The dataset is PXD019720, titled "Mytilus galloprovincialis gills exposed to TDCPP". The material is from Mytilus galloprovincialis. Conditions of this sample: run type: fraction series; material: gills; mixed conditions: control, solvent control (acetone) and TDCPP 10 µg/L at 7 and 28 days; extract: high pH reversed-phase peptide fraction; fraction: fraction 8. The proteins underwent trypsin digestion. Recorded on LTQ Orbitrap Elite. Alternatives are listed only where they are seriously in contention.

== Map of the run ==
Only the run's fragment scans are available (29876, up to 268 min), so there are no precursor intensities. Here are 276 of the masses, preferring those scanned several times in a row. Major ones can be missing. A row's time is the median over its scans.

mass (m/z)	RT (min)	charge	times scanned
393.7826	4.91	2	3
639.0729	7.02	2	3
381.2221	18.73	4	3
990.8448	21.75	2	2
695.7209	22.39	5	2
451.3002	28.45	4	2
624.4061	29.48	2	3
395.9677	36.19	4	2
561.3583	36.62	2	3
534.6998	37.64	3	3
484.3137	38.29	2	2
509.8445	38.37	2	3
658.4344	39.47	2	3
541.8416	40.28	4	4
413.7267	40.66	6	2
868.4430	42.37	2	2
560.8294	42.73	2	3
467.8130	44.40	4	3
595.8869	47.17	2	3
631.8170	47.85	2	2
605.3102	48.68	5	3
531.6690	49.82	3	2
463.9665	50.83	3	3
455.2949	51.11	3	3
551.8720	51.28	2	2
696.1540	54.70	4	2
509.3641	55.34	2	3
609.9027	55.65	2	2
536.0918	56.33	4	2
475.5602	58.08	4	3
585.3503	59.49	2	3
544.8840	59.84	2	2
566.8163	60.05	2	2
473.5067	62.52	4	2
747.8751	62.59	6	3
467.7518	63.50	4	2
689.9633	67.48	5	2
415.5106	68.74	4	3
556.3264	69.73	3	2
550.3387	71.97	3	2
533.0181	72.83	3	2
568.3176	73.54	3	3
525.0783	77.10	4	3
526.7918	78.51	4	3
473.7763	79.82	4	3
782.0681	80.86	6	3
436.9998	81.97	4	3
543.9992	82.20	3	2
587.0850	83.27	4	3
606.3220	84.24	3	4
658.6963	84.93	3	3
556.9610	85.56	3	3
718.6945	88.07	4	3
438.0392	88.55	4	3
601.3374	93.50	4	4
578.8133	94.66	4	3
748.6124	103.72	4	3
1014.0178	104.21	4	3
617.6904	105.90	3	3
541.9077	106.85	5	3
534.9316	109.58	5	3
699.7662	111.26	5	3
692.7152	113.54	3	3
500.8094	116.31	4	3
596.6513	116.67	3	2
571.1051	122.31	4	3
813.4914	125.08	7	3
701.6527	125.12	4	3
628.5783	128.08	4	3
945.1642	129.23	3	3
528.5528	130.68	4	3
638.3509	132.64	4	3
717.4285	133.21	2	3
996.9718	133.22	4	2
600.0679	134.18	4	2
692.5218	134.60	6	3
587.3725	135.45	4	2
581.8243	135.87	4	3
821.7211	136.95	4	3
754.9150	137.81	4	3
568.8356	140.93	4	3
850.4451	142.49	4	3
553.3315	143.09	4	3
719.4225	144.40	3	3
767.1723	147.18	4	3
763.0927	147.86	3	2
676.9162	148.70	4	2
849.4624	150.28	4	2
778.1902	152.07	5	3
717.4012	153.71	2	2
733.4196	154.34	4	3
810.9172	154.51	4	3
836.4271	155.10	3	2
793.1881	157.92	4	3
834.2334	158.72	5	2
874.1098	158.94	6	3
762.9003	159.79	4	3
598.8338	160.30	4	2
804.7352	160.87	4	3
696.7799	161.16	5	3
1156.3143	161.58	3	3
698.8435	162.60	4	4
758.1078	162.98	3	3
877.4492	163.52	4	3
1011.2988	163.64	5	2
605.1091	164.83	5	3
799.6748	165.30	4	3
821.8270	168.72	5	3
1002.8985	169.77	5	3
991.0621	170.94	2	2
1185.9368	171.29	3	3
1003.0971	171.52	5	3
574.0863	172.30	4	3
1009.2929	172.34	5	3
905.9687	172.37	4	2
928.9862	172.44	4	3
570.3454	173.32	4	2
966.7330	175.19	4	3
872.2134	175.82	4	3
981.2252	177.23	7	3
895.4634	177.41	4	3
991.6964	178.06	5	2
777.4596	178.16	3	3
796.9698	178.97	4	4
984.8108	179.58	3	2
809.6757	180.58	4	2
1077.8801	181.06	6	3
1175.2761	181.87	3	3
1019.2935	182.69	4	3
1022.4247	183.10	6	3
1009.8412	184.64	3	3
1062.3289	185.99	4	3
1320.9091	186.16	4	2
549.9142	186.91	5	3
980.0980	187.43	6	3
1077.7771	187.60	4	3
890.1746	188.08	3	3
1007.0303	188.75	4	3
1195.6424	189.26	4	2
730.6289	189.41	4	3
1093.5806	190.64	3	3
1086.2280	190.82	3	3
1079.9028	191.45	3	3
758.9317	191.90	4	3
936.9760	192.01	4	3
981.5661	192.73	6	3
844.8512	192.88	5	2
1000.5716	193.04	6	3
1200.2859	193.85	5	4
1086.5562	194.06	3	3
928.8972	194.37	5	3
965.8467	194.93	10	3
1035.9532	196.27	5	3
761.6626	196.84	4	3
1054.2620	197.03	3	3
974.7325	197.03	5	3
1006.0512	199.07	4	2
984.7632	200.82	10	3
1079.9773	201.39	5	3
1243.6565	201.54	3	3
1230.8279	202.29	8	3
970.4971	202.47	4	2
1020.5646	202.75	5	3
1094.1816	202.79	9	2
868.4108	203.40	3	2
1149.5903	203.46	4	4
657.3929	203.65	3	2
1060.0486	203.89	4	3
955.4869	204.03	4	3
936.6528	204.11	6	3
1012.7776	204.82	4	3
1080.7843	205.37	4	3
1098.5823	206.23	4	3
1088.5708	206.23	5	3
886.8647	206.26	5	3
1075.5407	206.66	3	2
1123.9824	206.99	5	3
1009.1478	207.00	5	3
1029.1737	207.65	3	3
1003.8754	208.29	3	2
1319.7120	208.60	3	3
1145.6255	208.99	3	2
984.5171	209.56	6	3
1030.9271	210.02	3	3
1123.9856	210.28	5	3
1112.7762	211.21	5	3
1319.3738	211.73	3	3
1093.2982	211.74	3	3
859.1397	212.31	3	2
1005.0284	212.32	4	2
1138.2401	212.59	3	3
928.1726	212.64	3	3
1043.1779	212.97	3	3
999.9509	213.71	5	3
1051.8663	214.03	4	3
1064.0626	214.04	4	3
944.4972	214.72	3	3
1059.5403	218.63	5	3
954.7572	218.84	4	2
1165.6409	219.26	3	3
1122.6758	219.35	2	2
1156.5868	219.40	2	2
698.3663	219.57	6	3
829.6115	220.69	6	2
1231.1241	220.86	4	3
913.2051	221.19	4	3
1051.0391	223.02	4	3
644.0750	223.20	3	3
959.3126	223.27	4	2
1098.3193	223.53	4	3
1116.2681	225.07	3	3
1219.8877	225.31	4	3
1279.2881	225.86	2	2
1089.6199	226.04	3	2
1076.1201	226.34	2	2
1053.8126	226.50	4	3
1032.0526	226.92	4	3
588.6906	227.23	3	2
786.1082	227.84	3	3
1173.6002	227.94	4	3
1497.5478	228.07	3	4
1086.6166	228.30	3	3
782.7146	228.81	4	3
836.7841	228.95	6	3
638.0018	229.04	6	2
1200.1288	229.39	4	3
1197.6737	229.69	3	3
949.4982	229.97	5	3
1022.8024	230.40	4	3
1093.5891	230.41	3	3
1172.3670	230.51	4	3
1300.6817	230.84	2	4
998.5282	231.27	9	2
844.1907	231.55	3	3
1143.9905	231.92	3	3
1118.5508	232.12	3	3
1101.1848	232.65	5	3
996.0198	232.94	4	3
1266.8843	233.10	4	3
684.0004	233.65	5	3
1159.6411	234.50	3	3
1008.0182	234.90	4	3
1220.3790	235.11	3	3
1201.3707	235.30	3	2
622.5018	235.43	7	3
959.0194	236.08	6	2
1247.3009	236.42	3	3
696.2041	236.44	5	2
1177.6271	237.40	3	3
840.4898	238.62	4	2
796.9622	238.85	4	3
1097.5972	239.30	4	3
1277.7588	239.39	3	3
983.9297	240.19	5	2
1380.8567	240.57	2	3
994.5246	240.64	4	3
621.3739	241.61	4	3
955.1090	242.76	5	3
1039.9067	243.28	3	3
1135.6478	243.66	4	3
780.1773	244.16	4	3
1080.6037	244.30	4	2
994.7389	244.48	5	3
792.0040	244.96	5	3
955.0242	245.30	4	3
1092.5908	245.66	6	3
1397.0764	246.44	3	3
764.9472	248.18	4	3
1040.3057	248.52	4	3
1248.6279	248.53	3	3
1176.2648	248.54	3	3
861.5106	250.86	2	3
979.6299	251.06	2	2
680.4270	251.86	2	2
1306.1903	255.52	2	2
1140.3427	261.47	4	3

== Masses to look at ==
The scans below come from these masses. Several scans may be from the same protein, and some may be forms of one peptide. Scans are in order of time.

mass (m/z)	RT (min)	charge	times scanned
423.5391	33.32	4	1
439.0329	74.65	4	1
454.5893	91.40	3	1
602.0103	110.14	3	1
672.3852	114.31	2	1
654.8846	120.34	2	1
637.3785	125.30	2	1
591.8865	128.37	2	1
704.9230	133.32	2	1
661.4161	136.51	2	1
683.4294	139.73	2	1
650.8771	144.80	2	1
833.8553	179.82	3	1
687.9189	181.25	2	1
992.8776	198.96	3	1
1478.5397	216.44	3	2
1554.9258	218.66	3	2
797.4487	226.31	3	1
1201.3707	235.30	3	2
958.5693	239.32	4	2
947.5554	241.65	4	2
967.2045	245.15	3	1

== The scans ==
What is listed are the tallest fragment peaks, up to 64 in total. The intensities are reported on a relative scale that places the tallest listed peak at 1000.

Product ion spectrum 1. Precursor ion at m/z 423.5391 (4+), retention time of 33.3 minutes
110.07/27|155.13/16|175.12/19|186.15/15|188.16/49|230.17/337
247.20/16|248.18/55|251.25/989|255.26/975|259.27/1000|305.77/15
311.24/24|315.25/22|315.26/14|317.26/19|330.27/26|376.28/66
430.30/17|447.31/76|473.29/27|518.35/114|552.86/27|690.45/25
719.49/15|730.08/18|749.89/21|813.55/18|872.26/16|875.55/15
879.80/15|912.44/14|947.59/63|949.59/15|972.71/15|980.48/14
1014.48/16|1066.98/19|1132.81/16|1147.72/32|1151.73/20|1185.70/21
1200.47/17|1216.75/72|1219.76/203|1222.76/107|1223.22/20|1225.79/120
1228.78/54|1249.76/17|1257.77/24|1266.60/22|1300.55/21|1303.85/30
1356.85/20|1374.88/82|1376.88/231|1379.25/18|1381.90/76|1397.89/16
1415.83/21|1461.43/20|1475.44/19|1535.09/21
Proposed sequence: (tmt)-K(tmt)TQK(tmt)AAK(tmt), 0.75
From: Histone H2A (Q6WV88), if the peptide is right
Interpreted peaks: {"230.17": "cleaved tag", "518.35": "y3", "447.31": "y2", "376.28": "y1", "552.86": "y6^2"}

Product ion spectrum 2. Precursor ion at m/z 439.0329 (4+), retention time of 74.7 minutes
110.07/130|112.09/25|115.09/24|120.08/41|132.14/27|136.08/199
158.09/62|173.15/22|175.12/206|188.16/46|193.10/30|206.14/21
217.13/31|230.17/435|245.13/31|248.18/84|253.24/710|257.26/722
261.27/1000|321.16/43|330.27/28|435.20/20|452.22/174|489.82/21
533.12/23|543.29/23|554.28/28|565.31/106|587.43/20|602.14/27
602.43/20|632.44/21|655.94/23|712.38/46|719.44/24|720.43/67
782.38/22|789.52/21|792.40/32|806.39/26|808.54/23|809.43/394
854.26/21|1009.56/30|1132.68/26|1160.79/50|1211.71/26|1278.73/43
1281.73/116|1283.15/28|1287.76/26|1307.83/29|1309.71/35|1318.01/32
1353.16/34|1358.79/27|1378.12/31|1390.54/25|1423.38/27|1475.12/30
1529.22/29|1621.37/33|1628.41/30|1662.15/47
Proposed sequence: (tmt)-K(tmt)K(tmt)PFIGGYR, 0.99
From: Ubiquitin-like domain-containing protein (MGAL_10B019503, A0A8B6FCP3)
Interpreted peaks: {"230.17": "cleaved tag", "809.43": "y7", "175.12": "y1", "136.08": "imm Y", "452.22": "y4", "565.31": "y5", "158.09": "y1-NH3", "712.38": "y6", "321.16": "y2-NH3", "120.08": "imm F", "792.40": "y7-NH3", "112.09": "imm R-NH3", "587.43": "b1", "435.20": "y4-NH3"}

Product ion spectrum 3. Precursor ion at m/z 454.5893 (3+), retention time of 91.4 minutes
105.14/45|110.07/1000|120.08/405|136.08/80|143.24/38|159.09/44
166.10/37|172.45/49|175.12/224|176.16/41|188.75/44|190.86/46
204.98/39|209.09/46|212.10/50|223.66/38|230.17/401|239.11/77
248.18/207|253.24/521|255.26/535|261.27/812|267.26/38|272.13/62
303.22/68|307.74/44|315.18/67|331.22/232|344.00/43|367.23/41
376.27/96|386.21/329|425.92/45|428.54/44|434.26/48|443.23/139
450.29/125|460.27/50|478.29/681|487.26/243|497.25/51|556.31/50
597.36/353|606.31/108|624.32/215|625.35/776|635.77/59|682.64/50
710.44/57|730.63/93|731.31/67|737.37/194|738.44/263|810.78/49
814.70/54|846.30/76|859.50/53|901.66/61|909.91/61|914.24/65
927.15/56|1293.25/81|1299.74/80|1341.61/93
Proposed sequence: (tmt)-TFFIHTPNR, 0.99
From: 3-phosphoinositide-dependent protein kinase 1 (MGAL_10B078445, A0A8B6HLU0)
Interpreted peaks: {"110.07": "imm H", "625.35": "b3", "478.29": "b2", "120.08": "imm F", "230.17": "cleaved tag", "597.36": "a3", "386.21": "y3", "738.44": "b4", "487.26": "y4", "331.22": "b1", "175.12": "y1", "624.32": "y5", "450.29": "a2", "606.31": "y5-H2O", "239.11": "int HT", "303.22": "a1", "272.13": "y2-NH3", "710.44": "a4", "212.10": "int PN", "460.27": "b2-H2O"}

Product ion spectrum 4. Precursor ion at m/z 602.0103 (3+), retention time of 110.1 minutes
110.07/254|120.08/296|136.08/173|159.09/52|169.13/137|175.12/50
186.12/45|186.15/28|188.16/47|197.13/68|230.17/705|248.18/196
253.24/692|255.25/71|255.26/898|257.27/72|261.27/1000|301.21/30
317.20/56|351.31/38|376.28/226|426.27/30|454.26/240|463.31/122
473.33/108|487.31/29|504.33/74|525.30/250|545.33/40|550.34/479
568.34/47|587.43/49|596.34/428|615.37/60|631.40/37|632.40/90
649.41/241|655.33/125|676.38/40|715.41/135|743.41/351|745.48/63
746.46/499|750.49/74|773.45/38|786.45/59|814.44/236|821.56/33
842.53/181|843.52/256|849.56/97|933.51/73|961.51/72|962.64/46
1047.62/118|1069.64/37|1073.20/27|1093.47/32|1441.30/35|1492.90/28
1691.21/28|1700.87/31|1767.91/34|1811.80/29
Proposed sequence: (tmt)-SHAAFAFPPVSSK(tmt), 0.99
From: Creatine kinase (MGAL_10B074657, A0A8B6CKS3)
Interpreted peaks: {"230.17": "cleaved tag", "746.46": "y5", "550.34": "y3", "596.34": "b4", "743.41": "b5", "120.08": "imm F", "843.52": "y6", "110.07": "imm H", "525.30": "b3", "649.41": "y4", "454.26": "b2", "814.44": "b6", "376.28": "y1", "715.41": "a5", "463.31": "y2", "933.51": "a7", "961.51": "b7", "786.45": "a6", "317.20": "b1", "568.34": "a4", "631.40": "y4-H2O", "426.27": "a2"}

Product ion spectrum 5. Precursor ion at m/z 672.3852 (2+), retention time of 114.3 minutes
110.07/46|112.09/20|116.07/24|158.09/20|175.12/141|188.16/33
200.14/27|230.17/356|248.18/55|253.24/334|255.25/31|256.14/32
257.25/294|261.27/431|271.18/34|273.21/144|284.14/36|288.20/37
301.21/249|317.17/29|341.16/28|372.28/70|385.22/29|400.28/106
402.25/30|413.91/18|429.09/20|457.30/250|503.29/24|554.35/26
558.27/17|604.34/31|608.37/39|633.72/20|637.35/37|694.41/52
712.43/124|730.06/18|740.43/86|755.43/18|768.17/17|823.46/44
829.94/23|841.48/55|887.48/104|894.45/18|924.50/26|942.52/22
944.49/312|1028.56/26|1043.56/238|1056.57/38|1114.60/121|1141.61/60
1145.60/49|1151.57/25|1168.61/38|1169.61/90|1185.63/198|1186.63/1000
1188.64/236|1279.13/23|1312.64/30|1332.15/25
Proposed sequence: (tmt)-AVGPWTTNLR, 0.99
From: NAD(P)H oxidase (H2O2-forming) (MGAL_10B090349, A0A8B6GX76)
Interpreted peaks: {"230.17": "cleaved tag", "944.49": "y8", "457.30": "b3", "301.21": "b1", "1043.56": "y9", "273.21": "a1", "175.12": "y1", "712.43": "a5", "400.28": "b2", "887.48": "y7", "740.43": "b5", "372.28": "a2", "841.48": "b6", "823.46": "b6-H2O", "1056.57": "b8", "288.20": "y2", "271.18": "y2-NH3", "604.34": "y5", "402.25": "y3", "385.22": "y3-NH3", "341.16": "int GPW", "554.35": "b4", "924.50": "b7-H2O", "503.29": "y4", "942.52": "b7", "112.09": "imm R-NH3", "158.09": "y1-NH3"}

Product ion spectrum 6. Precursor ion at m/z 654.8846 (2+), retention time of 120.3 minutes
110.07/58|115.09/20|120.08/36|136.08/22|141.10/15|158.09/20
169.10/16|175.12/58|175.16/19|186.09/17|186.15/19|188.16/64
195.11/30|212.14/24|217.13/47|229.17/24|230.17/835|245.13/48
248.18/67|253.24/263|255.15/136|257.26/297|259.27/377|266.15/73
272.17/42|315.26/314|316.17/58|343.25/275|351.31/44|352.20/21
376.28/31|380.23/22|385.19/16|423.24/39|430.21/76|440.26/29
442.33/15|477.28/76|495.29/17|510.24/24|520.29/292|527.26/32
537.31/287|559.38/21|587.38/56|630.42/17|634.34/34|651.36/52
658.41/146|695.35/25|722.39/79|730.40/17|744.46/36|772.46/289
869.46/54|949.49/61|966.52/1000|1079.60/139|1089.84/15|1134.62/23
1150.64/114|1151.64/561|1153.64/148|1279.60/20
Proposed sequence: (tmt)-LPFANPPAPR, 0.99
From: NAD(P)H oxidase (H2O2-forming) (MGAL_10B090349, A0A8B6GX76)
Interpreted peaks: {"966.52": "y9", "230.17": "cleaved tag", "315.26": "a1", "520.29": "y5-NH3", "772.46": "b5", "537.31": "y5", "343.25": "b1", "658.41": "b4", "255.15": "y2-NH3", "722.39": "y7", "430.21": "int PFAN", "266.15": "int PPA", "949.49": "y9-NH3", "316.17": "int PFA", "175.12": "y1", "587.38": "b3", "869.46": "y8", "651.36": "y6", "245.13": "int PF", "217.13": "int PF-CO", "272.17": "y2", "423.24": "y4-NH3", "120.08": "imm F", "744.46": "a5", "634.34": "y6-NH3", "527.26": "int PFANP", "195.11": "int PP", "440.26": "y4", "559.38": "a3", "158.09": "y1-NH3", "186.09": "int AN", "630.42": "a4", "169.10": "int PA", "141.10": "int PA-CO"}

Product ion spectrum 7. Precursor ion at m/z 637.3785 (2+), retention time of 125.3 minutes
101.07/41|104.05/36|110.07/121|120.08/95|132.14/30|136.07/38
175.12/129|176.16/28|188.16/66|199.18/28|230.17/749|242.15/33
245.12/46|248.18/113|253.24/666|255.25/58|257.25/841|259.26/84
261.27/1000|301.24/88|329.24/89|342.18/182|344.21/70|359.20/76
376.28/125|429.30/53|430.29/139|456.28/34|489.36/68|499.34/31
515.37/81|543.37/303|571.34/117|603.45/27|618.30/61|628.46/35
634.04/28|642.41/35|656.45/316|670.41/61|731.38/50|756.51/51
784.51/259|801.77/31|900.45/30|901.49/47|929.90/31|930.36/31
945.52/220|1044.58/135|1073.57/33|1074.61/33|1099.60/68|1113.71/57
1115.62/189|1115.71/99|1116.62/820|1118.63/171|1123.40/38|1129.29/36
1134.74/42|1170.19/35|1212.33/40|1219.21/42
Proposed sequence: (tmt)-VTLIQMPSR, 0.99
From: Eukaryotic translation initiation factor 3 subunit B (MGAL_10B008945, A0A8B6GEQ8)
Interpreted peaks: {"230.17": "cleaved tag", "656.45": "b4", "543.37": "b3", "784.51": "b5", "945.52": "y8", "342.18": "y3-NH3", "430.29": "b2", "175.12": "y1", "329.24": "b1", "301.24": "a1", "515.37": "a3", "359.20": "y3", "618.30": "y5", "731.38": "y6", "245.12": "y2-NH3", "101.07": "imm Q", "104.05": "imm M", "628.46": "a4", "456.28": "int TLIQ"}

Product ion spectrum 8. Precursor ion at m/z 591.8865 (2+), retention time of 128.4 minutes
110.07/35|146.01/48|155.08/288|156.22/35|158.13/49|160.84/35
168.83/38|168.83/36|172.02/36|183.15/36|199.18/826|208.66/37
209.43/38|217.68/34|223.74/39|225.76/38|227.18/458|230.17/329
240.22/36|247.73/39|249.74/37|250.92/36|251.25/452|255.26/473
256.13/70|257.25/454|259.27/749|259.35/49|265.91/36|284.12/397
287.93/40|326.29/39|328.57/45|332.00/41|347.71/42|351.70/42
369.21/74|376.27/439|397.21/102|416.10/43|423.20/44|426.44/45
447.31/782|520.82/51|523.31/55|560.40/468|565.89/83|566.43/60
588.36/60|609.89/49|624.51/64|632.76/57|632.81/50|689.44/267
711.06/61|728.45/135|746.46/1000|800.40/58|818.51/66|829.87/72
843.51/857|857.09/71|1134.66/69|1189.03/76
Proposed sequence: no confident match

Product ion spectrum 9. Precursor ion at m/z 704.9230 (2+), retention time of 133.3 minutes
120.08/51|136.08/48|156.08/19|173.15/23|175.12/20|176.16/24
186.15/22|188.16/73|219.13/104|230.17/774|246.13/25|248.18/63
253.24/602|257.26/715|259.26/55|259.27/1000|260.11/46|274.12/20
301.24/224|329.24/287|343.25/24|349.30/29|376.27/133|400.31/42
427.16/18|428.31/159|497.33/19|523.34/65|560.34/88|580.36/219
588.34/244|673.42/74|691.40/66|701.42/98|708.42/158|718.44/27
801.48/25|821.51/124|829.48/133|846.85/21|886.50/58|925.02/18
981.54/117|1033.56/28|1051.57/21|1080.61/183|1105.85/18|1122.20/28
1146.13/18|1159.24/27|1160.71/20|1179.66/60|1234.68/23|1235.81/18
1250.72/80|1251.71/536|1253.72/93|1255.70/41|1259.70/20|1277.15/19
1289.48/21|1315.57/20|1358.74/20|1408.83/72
Proposed sequence: (tmt)-VVC(cam)LQGFK(tmt), 0.99
From: NAD(P)H oxidase (H2O2-forming) (MGAL_10B090349, A0A8B6GX76)
Interpreted peaks: {"230.17": "cleaved tag", "329.24": "b1", "588.34": "b3", "301.24": "a1", "580.36": "y3", "1080.61": "y7", "428.31": "b2", "708.42": "y4", "829.48": "b5", "376.27": "y1", "821.51": "y5", "981.54": "y6", "701.42": "b4", "560.34": "a3", "673.42": "a4", "1408.83": "parent", "691.40": "y4-NH3", "523.34": "y2", "886.50": "b6", "120.08": "imm F", "400.31": "a2"}

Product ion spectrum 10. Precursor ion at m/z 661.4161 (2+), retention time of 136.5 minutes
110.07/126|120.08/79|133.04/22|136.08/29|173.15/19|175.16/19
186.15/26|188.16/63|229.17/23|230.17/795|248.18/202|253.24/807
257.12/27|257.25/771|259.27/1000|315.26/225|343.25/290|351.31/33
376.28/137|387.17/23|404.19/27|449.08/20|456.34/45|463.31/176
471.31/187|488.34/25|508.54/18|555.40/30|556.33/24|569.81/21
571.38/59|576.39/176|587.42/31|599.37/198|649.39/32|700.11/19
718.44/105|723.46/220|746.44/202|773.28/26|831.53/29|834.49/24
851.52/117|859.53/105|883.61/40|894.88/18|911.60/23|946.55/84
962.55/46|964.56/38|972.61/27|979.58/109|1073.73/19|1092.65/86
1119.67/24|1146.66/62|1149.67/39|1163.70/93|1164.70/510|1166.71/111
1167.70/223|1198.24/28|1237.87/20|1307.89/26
Proposed sequence: (tmt)-IQQFLSK(tmt), 0.98
From: Ubiquitin-like domain-containing protein (MGAL_10B019503, A0A8B6FCP3)
Interpreted peaks: {"230.17": "cleaved tag", "343.25": "b1", "315.26": "a1", "723.46": "y4", "746.44": "b4", "599.37": "b3", "471.31": "b2", "576.39": "y3", "463.31": "y2", "376.28": "y1", "851.52": "y5", "979.58": "y6", "859.53": "b5", "718.44": "a4", "946.55": "b6", "120.08": "imm F", "571.38": "a3", "962.55": "y6-NH3", "831.53": "a5", "404.19": "int QQF", "834.49": "y5-NH3"}

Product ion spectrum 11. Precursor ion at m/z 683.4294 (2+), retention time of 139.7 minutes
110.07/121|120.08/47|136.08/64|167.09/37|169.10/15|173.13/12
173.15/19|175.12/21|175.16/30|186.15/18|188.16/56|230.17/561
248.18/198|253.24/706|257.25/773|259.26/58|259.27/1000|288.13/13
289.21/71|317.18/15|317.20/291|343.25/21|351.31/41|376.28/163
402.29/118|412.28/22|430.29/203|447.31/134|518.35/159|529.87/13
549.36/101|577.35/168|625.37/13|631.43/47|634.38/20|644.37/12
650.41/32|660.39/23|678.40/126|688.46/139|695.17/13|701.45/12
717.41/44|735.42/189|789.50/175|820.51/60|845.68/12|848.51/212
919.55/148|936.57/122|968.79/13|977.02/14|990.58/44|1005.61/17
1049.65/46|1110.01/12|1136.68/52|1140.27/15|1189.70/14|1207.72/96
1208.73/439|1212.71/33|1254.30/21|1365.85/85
Proposed sequence: (tmt)-SLFTGLAAK(tmt), 0.99
From: NAD(P)H oxidase (H2O2-forming) (MGAL_10B090349, A0A8B6GX76)
Interpreted peaks: {"230.17": "cleaved tag", "317.20": "b1", "848.51": "b6", "430.29": "b2", "735.42": "b5", "789.50": "y6", "577.35": "b3", "376.28": "y1", "518.35": "y3", "919.55": "b7", "688.46": "y5", "447.31": "y2", "678.40": "b4", "936.57": "y7", "402.29": "a2", "549.36": "a3", "1365.85": "parent", "289.21": "a1", "820.51": "a6", "120.08": "imm F", "631.43": "y4", "1049.65": "y8", "717.41": "b5-H2O", "990.58": "b8", "650.41": "a4", "660.39": "b4-H2O", "412.28": "b2-H2O"}

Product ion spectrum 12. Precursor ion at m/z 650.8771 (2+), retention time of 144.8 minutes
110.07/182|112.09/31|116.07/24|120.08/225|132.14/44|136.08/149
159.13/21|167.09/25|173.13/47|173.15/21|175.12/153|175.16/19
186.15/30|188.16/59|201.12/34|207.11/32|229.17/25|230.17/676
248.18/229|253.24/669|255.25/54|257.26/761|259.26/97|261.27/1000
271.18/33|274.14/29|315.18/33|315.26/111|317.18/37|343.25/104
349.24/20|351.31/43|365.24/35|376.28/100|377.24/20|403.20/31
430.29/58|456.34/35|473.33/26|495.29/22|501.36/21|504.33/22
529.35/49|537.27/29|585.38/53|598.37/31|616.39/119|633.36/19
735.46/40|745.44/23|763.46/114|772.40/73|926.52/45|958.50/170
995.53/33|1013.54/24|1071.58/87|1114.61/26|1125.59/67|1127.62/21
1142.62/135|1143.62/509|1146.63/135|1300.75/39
Proposed sequence: (tmt)-ISVSFYSIR, 0.99
From: Eukaryotic translation initiation factor 3 subunit B (MGAL_10B008945, A0A8B6GEQ8)
Interpreted peaks: {"230.17": "cleaved tag", "120.08": "imm F", "958.50": "y8", "175.12": "y1", "136.08": "imm Y", "616.39": "b4", "763.46": "b5", "315.26": "a1", "343.25": "b1", "772.40": "y6", "430.29": "b2", "529.35": "b3", "926.52": "b6", "735.46": "a5", "1300.75": "parent", "995.53": "b7-H2O", "271.18": "y2-NH3", "112.09": "imm R-NH3", "598.37": "b4-H2O", "274.14": "int SVS", "1013.54": "b7", "745.44": "b5-H2O", "501.36": "a3"}

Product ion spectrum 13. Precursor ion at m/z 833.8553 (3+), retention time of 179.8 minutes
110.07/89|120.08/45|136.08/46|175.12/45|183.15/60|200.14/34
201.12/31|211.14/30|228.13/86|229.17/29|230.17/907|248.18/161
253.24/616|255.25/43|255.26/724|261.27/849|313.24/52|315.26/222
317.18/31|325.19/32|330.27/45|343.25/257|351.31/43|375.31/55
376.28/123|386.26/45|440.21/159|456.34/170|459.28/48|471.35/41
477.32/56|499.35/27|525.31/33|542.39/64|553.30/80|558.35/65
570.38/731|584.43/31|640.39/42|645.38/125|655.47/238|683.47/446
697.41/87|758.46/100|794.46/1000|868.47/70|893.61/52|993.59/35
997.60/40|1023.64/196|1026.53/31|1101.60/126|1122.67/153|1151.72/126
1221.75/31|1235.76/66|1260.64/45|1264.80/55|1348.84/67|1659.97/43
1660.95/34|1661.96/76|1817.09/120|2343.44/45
Proposed sequence: (tmt)-ILNIPINDIIK(tmt)PGYTK(tmt), 0.99
From: DnaJ homolog subfamily B member 13 (MGAL_10B056970, A0A8B6DBX9)
Interpreted peaks: {"794.46": "y5", "230.17": "cleaved tag", "570.38": "b3", "683.47": "b4", "343.25": "b1", "655.47": "a4", "315.26": "a1", "456.34": "b2", "440.21": "int PIND", "1122.67": "b8", "1151.72": "y6", "376.28": "y1", "1817.09": "y12", "697.41": "y4", "228.13": "int LN", "553.30": "int PINDI", "1348.84": "b10", "1235.76": "b9", "542.39": "a3", "183.15": "int IP-CO", "477.32": "y2", "1264.80": "y7", "893.61": "b6", "136.08": "imm Y", "640.39": "y3", "471.35": "int IK(tmt)", "200.14": "int LN-CO", "325.19": "int NIP", "584.43": "int IIK(tmt)", "211.14": "int IP"}

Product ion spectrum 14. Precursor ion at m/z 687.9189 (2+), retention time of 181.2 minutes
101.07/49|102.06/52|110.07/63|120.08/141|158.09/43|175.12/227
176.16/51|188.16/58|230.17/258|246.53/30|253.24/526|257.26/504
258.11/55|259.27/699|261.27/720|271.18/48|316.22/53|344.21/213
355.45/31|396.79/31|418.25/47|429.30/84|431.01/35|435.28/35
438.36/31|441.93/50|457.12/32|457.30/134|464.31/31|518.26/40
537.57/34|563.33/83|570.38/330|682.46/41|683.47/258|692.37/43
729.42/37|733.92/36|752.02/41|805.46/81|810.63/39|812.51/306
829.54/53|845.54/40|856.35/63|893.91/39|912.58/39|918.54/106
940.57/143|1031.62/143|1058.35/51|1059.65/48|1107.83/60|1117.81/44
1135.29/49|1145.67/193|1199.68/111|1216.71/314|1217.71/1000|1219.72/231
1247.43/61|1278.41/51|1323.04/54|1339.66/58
Proposed sequence: (tmt)-NILLEQFLR, 0.99
From: NAD(P)H oxidase (H2O2-forming) (MGAL_10B090349, A0A8B6GX76)
Interpreted peaks: {"570.38": "b3", "812.51": "b5", "230.17": "cleaved tag", "683.47": "b4", "175.12": "y1", "344.21": "b1", "940.57": "b6", "1031.62": "y8", "120.08": "imm F", "457.30": "b2", "918.54": "y7", "429.30": "a2", "563.33": "y4", "805.46": "y6", "316.22": "a1", "102.06": "imm E", "101.07": "imm Q", "271.18": "y2-NH3", "418.25": "y3-NH3", "692.37": "y5", "158.09": "y1-NH3", "912.58": "a6", "435.28": "y3"}

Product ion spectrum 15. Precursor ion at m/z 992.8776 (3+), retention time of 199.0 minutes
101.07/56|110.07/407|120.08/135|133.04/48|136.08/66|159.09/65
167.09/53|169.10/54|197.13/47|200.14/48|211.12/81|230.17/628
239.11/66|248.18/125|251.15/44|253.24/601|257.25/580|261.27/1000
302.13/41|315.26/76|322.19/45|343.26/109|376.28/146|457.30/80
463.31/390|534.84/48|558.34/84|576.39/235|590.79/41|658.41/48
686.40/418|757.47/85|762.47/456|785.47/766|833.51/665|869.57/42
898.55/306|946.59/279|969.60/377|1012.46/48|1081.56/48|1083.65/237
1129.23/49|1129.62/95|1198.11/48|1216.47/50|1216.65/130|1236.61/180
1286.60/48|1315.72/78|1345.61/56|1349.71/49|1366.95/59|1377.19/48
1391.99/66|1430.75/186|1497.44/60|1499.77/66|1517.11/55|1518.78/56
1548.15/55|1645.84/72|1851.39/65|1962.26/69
Proposed sequence: (tmt)-INTQVIAC(cam)SVDSQFTHLAWISK(tmt), 0.90
From: Thioredoxin peroxidase (MGAL_10B074677, A0A8B6GQK5)
Interpreted peaks: {"785.47": "b5", "833.51": "y5", "230.17": "cleaved tag", "762.47": "y4", "686.40": "b4", "110.07": "imm H", "463.31": "y2", "969.60": "b7", "898.55": "b6", "946.59": "y6", "1083.65": "y7", "576.39": "y3", "1430.75": "b11", "376.28": "y1", "120.08": "imm F", "1216.65": "b9", "343.26": "b1", "1129.62": "b8", "757.47": "a5", "558.34": "b3", "211.12": "int TH-CO", "457.30": "b2", "1315.72": "b10", "315.26": "a1", "1645.84": "b13", "1499.77": "b12-H2O", "239.11": "int TH", "159.09": "imm W", "101.07": "imm Q", "133.04": "imm C(cam)", "658.41": "a4", "322.19": "int HLA", "251.15": "int HL", "302.13": "int SVD"}

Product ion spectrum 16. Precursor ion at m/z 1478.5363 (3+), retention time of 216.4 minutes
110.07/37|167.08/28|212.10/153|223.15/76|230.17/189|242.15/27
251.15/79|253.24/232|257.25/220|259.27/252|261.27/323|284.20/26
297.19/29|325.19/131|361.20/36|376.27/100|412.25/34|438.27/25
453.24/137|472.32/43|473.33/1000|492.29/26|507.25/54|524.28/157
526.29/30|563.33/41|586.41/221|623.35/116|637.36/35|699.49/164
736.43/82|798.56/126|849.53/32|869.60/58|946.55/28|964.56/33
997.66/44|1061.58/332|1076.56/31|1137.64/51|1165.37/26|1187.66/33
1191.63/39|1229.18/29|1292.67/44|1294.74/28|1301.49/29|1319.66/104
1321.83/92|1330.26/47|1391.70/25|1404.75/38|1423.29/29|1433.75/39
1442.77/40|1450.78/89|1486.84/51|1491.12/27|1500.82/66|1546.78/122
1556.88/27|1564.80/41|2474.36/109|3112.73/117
Proposed sequence: HLQLAIRNDEELNK(tmt)LLSGVTIAQGGVLPNIQAVLLPK(tmt), 0.99
From: Histone H2A (Q6WV88)
Interpreted peaks: {"473.33": "y2", "1061.58": "b9", "586.41": "y3", "230.17": "cleaved tag", "699.49": "y4", "524.28": "int PNIQA", "212.10": "int PN", "453.24": "int PNIQ", "325.19": "int LPN", "798.56": "y5", "1546.78": "b13", "3112.73": "b27", "623.35": "int PNIQAV", "2474.36": "b20", "1319.66": "b11", "376.27": "y1", "1321.83": "y10", "251.15": "b2", "223.15": "a2", "869.60": "y6", "1137.64": "b18^2", "997.66": "y7", "563.33": "b5", "110.07": "imm H", "361.20": "b3-H2O", "412.25": "int IQAV", "1229.18": "b20-NH3^2", "946.55": "b8", "1556.88": "b27^2", "242.15": "int LQ", "492.29": "b4", "284.20": "int AVL", "438.27": "int LPNI"}

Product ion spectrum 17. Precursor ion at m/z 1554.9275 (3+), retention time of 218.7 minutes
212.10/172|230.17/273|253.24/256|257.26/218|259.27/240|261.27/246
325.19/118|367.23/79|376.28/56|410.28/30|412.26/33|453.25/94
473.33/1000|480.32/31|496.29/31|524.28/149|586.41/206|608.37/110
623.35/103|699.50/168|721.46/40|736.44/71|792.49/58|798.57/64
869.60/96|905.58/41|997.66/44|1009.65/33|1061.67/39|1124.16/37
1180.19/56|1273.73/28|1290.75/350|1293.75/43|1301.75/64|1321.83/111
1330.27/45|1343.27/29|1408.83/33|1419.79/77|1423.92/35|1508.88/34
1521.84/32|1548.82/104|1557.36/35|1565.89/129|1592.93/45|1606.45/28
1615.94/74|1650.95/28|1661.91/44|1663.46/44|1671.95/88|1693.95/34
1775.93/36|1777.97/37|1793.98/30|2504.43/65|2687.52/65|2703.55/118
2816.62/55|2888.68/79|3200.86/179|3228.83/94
Against scan 16, the neutral mass is about 229.17 Da heavier. Recurring here: that scan's y1, y2, y3, y4, y5, y6, y7 and y10. Moved by the same mass: that scan's b2 to 480.32, b4 to 721.46, b5 to 792.49, b9 to 1290.75, b11 to 1548.82.
Proposed sequence: (tmt)-HLQLAIRNDEELNK(tmt)LLSGVTIAQGGVLPNIQAVLLPK(tmt), 0.99
From: Histone H2A (Q6WV88)
Interpreted peaks: {"473.33": "y2", "1290.75": "b9", "230.17": "cleaved tag", "586.41": "y3", "3200.86": "a26", "212.10": "int PN", "699.50": "y4", "524.28": "int PNIQA", "2703.55": "b20", "325.19": "int LPN", "1321.83": "y10", "608.37": "b3", "1548.82": "b11", "623.35": "int PNIQAV", "869.60": "y6", "453.25": "int PNIQ", "3228.83": "b26", "367.23": "b1", "1419.79": "b10", "1301.75": "b19^2", "798.57": "y5", "792.49": "b5", "376.28": "y1", "1180.19": "b16^2", "2816.62": "b21", "997.66": "y7", "1661.91": "b12", "905.58": "b6", "721.46": "b4", "1061.67": "b7", "1775.93": "b13", "1408.83": "b21^2", "412.26": "int IQAV", "480.32": "b2", "1343.27": "b20-H2O^2", "1606.45": "b26-NH3^2", "1273.73": "b9-NH3"}

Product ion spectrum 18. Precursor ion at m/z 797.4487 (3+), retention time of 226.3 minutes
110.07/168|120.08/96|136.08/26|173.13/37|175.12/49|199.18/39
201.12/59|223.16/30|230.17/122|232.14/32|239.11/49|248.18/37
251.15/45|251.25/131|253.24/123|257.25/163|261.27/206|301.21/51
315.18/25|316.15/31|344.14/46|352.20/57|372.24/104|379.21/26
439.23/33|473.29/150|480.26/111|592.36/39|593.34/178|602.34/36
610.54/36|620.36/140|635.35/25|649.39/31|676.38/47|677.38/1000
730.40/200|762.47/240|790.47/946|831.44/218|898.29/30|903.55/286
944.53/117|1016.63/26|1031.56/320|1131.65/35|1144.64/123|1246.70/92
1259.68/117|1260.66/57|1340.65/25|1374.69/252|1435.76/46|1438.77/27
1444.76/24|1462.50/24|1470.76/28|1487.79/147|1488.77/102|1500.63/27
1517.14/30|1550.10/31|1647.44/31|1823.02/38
Proposed sequence: (tmt)-AATFGLILDDISLTHLTFGR, 0.99
From: Prohibitin (MGAL_10B041228, A0A8B6G5S6)
Interpreted peaks: {"677.38": "b5", "790.47": "b6", "1031.56": "y9", "903.55": "b7", "1374.69": "y12", "762.47": "a6", "831.44": "y7", "730.40": "y6", "593.34": "y5", "110.07": "imm H", "473.29": "b3", "1487.79": "y13", "620.36": "b4", "1144.64": "y10", "230.17": "cleaved tag", "1259.68": "y11", "944.53": "y8", "480.26": "y4", "372.24": "b2", "120.08": "imm F", "1246.70": "b10", "201.12": "int IS", "352.20": "int LTH", "301.21": "b1", "175.12": "y1", "239.11": "int TH", "344.14": "int LDD", "251.15": "int HL", "592.36": "a4", "173.13": "int IS-CO", "602.34": "b4-H2O", "1131.65": "b9", "439.23": "int SLTH", "232.14": "y2", "316.15": "int DIS", "649.39": "a5", "223.16": "int HL-CO", "1470.76": "y13-NH3", "1016.63": "b8", "379.21": "y3"}

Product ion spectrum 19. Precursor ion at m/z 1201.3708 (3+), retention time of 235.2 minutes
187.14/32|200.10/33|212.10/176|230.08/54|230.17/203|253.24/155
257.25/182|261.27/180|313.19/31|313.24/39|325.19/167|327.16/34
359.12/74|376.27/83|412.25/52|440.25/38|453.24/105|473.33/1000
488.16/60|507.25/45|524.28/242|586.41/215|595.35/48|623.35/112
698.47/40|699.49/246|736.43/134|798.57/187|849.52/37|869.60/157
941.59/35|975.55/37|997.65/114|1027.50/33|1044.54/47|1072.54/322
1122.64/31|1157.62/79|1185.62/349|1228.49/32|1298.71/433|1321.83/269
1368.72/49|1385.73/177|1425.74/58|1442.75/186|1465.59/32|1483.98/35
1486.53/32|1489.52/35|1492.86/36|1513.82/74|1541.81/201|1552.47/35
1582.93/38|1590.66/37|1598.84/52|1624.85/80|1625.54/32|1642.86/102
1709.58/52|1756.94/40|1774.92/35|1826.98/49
Compared with scan 16, this peptide measures about 831.50 Da lighter. The peaks in common include that scan's y1, y2, y3, y4, y5, y6, y7 and y10. Shifted by that mass: that scan's b9 to 230.08 (b2 here), b11 to 488.16 (b4 here), b20 to 1642.86 (b13 here).
Proposed sequence: NDEELNK(tmt)LLSGVTIAQGGVLPNIQAVLLPK(tmt), 0.99
From: Histone H2A (Q6WV88)
Interpreted peaks: {"473.33": "y2", "1298.71": "b9", "1185.62": "b8", "1072.54": "b7", "1321.83": "y10", "699.49": "y4", "524.28": "int PNIQA", "586.41": "y3", "230.17": "cleaved tag", "1541.81": "b12", "798.57": "y5", "1442.75": "b11", "1385.73": "b10", "212.10": "int PN", "325.19": "int LPN", "869.60": "y6", "997.65": "y7", "623.35": "int PNIQAV", "453.24": "int PNIQ", "1642.86": "b13", "376.27": "y1", "1624.85": "b13-H2O", "1157.62": "a8", "359.12": "b3", "488.16": "b4", "1425.74": "b11-NH3", "230.08": "b2", "412.25": "int IQAV", "1826.98": "b15", "1368.72": "b10-NH3", "1044.54": "a7", "698.47": "int LNK(tmt)L", "200.10": "int AQ", "313.19": "int IAQ"}

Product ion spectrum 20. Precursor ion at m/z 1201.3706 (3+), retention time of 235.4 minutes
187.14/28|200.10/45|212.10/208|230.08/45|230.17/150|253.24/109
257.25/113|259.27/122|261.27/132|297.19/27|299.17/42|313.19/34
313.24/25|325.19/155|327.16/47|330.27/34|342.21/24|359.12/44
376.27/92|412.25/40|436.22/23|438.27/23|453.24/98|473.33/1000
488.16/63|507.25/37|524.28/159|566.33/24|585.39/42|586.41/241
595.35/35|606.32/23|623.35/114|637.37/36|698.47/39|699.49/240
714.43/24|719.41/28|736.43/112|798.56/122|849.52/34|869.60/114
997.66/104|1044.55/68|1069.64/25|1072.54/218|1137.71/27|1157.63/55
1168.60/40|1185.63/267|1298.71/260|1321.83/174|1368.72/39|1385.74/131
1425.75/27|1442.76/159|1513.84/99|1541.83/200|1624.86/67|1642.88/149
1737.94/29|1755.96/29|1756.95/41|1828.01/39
The same precursor as scan 19 and at about the same time. Recurring here: that scan's y1, y2, y3, y4, y5, y6, y7 and y10.
Proposed sequence: NDEELNK(tmt)LLSGVTIAQGGVLPNIQAVLLPK(tmt), 0.99
From: Histone H2A (Q6WV88)
Interpreted peaks: {"473.33": "y2", "1185.63": "b8", "1298.71": "b9", "586.41": "y3", "699.49": "y4", "1072.54": "b7", "212.10": "int PN", "1541.83": "b12", "1321.83": "y10", "1442.76": "b11", "524.28": "int PNIQA", "325.19": "int LPN", "230.17": "cleaved tag", "1642.88": "b13", "1385.74": "b10", "798.56": "y5", "869.60": "y6", "623.35": "int PNIQAV", "997.66": "y7", "1513.84": "a12", "453.24": "int PNIQ", "376.27": "y1", "1044.55": "a7", "1624.86": "b13-H2O", "488.16": "b4", "1157.63": "a8", "200.10": "int AQ", "230.08": "b2", "359.12": "b3", "585.39": "int LNK(tmt)", "299.17": "int QAV", "1756.95": "b14 isotope", "412.25": "int IQAV", "1168.60": "b8-NH3", "698.47": "int LNK(tmt)L", "1368.72": "b10-NH3", "313.19": "int IAQ", "1737.94": "b14-H2O", "1755.96": "b14", "714.43": "int ELNK(tmt)", "438.27": "int LPNI"}

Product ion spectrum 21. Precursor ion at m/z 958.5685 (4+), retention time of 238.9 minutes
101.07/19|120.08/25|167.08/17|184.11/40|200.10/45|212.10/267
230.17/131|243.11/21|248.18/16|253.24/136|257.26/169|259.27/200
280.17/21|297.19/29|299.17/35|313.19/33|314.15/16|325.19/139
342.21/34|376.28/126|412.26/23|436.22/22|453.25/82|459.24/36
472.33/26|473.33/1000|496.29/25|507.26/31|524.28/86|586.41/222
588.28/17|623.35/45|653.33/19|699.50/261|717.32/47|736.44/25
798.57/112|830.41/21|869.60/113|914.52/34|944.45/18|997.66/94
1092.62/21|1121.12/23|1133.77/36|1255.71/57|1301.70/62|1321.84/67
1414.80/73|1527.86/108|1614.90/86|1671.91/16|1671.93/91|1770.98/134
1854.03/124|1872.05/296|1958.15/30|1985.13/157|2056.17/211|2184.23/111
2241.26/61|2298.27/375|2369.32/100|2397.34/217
Compared with scan 19, this peptide measures about 229.15 Da heavier. Shared peaks include that scan's y1, y2, y3, y4, y5, y6, y7 and y10. Moved by the same mass: that scan's b2 to 459.24, b3 to 588.28, b4 to 717.32, b7 to 1301.70, b8 to 1414.80.
Proposed sequence: (tmt)-NDEELNK(tmt)LLSGVTIAQGGVLPNIQAVLLPK(tmt), 0.99
From: Histone H2A (Q6WV88)
Interpreted peaks: {"473.33": "y2", "2298.27": "b18", "1872.05": "b13", "212.10": "int PN", "699.50": "y4", "586.41": "y3", "2397.34": "b19", "2056.17": "b15", "1985.13": "b14", "325.19": "int LPN", "1770.98": "b12", "230.17": "cleaved tag", "376.28": "y1", "1854.03": "b13-H2O", "869.60": "y6", "798.57": "y5", "2184.23": "b16", "1527.86": "b9", "997.66": "y7", "1671.93": "b11", "1614.90": "b10", "524.28": "int PNIQA", "453.25": "int PNIQ", "1414.80": "b8", "1321.84": "y10", "1301.70": "b7", "2241.26": "b17", "1255.71": "b20^2", "717.32": "b4", "623.35": "int PNIQAV", "200.10": "int AQ", "184.11": "int PN-CO", "459.24": "b2", "299.17": "int QAV", "313.19": "int IAQ", "1121.12": "b17^2", "412.26": "int IQAV", "830.41": "b5", "243.11": "int QGG", "1092.62": "b16^2", "101.07": "imm Q", "944.45": "b6", "588.28": "b3", "314.15": "int AQGG"}

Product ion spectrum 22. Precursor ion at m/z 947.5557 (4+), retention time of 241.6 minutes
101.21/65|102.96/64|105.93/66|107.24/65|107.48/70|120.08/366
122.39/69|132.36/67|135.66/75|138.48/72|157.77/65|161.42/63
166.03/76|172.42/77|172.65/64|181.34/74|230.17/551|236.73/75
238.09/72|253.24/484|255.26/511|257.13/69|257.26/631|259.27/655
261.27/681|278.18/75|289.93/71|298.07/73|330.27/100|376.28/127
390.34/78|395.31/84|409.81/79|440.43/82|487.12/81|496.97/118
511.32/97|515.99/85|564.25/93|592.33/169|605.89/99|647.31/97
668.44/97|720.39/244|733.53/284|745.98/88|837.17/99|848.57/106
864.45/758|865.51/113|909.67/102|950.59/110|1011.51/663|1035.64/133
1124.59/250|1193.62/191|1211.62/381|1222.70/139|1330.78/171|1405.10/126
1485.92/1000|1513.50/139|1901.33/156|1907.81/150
Proposed sequence: (tmt)-NTFQSGFLSILYSIGSK(tmt)PLQIWDK(tmt)K(tmt), 0.90
From: CFA20 domain-containing protein (MGAL_10B003809, A0A8B6G720)
Interpreted peaks: {"1485.92": "y8", "864.45": "b6", "1011.51": "b7", "230.17": "cleaved tag", "1211.62": "b9", "120.08": "imm F", "733.53": "y2", "1124.59": "b8", "720.39": "b4", "1193.62": "b9-H2O", "592.33": "b3", "376.28": "y1", "848.57": "y3"}

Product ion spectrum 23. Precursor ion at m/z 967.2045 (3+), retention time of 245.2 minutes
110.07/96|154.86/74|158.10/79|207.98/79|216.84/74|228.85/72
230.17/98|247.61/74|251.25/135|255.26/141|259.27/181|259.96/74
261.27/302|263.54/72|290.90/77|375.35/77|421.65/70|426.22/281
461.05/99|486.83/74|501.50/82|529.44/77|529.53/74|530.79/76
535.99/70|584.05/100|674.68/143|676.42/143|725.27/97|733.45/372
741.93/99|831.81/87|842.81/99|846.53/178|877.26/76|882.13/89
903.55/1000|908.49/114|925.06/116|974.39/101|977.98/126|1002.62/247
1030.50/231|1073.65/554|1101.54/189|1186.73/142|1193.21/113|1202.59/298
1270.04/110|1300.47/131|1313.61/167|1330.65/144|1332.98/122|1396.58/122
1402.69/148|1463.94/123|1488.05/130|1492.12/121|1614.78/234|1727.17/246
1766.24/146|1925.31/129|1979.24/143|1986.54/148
Proposed sequence: (tmt)-IGYLGLGVALVGGVAQTALYNVDGGHR, 0.99
From: Prohibitin (MGAL_10B041228, A0A8B6G5S6)
Interpreted peaks: {"903.55": "b7", "1073.65": "b9", "733.45": "b5", "1202.59": "y11", "426.22": "y4", "1002.62": "b8", "1614.78": "y16", "1030.50": "y9", "1101.54": "y10", "846.53": "b6", "1313.61": "y12-NH3", "1330.65": "y12", "676.42": "b4", "1186.73": "b10", "230.17": "cleaved tag", "110.07": "imm H"}

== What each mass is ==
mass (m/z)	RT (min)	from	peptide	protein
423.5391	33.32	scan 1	(tmt)-K(tmt)TQK(tmt)AAK(tmt) (uncertain)	Histone H2A (Q6WV88), if the peptide is right
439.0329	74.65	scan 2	(tmt)-K(tmt)K(tmt)PFIGGYR	Ubiquitin-like domain-containing protein (A0A8B6FCP3)
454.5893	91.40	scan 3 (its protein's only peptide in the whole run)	(tmt)-TFFIHTPNR	3-phosphoinositide-dependent protein kinase 1 (A0A8B6HLU0) (rests on one peptide)
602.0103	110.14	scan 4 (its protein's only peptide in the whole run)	(tmt)-SHAAFAFPPVSSK(tmt)	Creatine kinase (A0A8B6CKS3) (rests on one peptide)
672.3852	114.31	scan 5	(tmt)-AVGPWTTNLR	NAD(P)H oxidase (H2O2-forming) (A0A8B6GX76)
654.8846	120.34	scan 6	(tmt)-LPFANPPAPR	NAD(P)H oxidase (H2O2-forming) (A0A8B6GX76)
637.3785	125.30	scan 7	(tmt)-VTLIQMPSR	Eukaryotic translation initiation factor 3 subunit B (A0A8B6GEQ8)
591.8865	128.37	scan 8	unknown	-
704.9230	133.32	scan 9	(tmt)-VVC(cam)LQGFK(tmt)	NAD(P)H oxidase (H2O2-forming) (A0A8B6GX76)
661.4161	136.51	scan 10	(tmt)-IQQFLSK(tmt)	Ubiquitin-like domain-containing protein (A0A8B6FCP3)
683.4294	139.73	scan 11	(tmt)-SLFTGLAAK(tmt)	NAD(P)H oxidase (H2O2-forming) (A0A8B6GX76)
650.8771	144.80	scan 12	(tmt)-ISVSFYSIR	Eukaryotic translation initiation factor 3 subunit B (A0A8B6GEQ8)
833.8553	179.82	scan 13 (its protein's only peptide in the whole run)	(tmt)-ILNIPINDIIK(tmt)PGYTK(tmt)	DnaJ homolog subfamily B member 13 (A0A8B6DBX9) (rests on one peptide)
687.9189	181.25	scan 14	(tmt)-NILLEQFLR	NAD(P)H oxidase (H2O2-forming) (A0A8B6GX76)
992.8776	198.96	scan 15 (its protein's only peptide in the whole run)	(tmt)-INTQVIAC(cam)SVDSQFTHLAWISK(tmt)	Thioredoxin peroxidase (A0A8B6GQK5) (rests on one peptide)
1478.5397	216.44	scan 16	HLQLAIRNDEELNK(tmt)LLSGVTIAQGGVLPNIQAVLLPK(tmt)	Histone H2A (Q6WV88)
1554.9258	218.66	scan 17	(tmt)-HLQLAIRNDEELNK(tmt)LLSGVTIAQGGVLPNIQAVLLPK(tmt)	Histone H2A (Q6WV88)
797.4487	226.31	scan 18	(tmt)-AATFGLILDDISLTHLTFGR	Prohibitin (A0A8B6G5S6)
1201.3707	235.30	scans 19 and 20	NDEELNK(tmt)LLSGVTIAQGGVLPNIQAVLLPK(tmt)	Histone H2A (Q6WV88)
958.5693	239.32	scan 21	(tmt)-NDEELNK(tmt)LLSGVTIAQGGVLPNIQAVLLPK(tmt)	Histone H2A (Q6WV88)
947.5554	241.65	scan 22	(tmt)-NTFQSGFLSILYSIGSK(tmt)PLQIWDK(tmt)K(tmt)	CFA20 domain-containing protein (A0A8B6G720)
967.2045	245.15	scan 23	(tmt)-IGYLGLGVALVGGVAQTALYNVDGGHR	Prohibitin (A0A8B6G5S6)

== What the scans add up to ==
- Scans 2 and 10: 2 peptides of Ubiquitin-like domain-containing protein (MGAL_10B019503, A0A8B6FCP3). These scans cover residues 329-337 and 545-551 of its 869 residues.
- Scans 5, 6, 9, 11 and 14: 5 peptides of NAD(P)H oxidase (H2O2-forming) (MGAL_10B090349, A0A8B6GX76). These scans cover residues 213-222, 536-544, 823-830, 1357-1366 and 1501-1509 of its 1571 residues.
- Scans 7 and 12: 2 peptides of Eukaryotic translation initiation factor 3 subunit B (MGAL_10B008945, A0A8B6GEQ8). These scans cover residues 368-376 and 472-480 of its 694 residues.
- Scans 16, 17, 19, 20 and 21: 2 peptides of Histone H2A (Q6WV88). These scans cover residues 82-118 of its 125 residues. Scan 1 may belong here too.
- Scans 18 and 23: 2 peptides of Prohibitin (MGAL_10B041228, A0A8B6G5S6). These scans cover residues 7-33 and 156-175 of its 270 residues.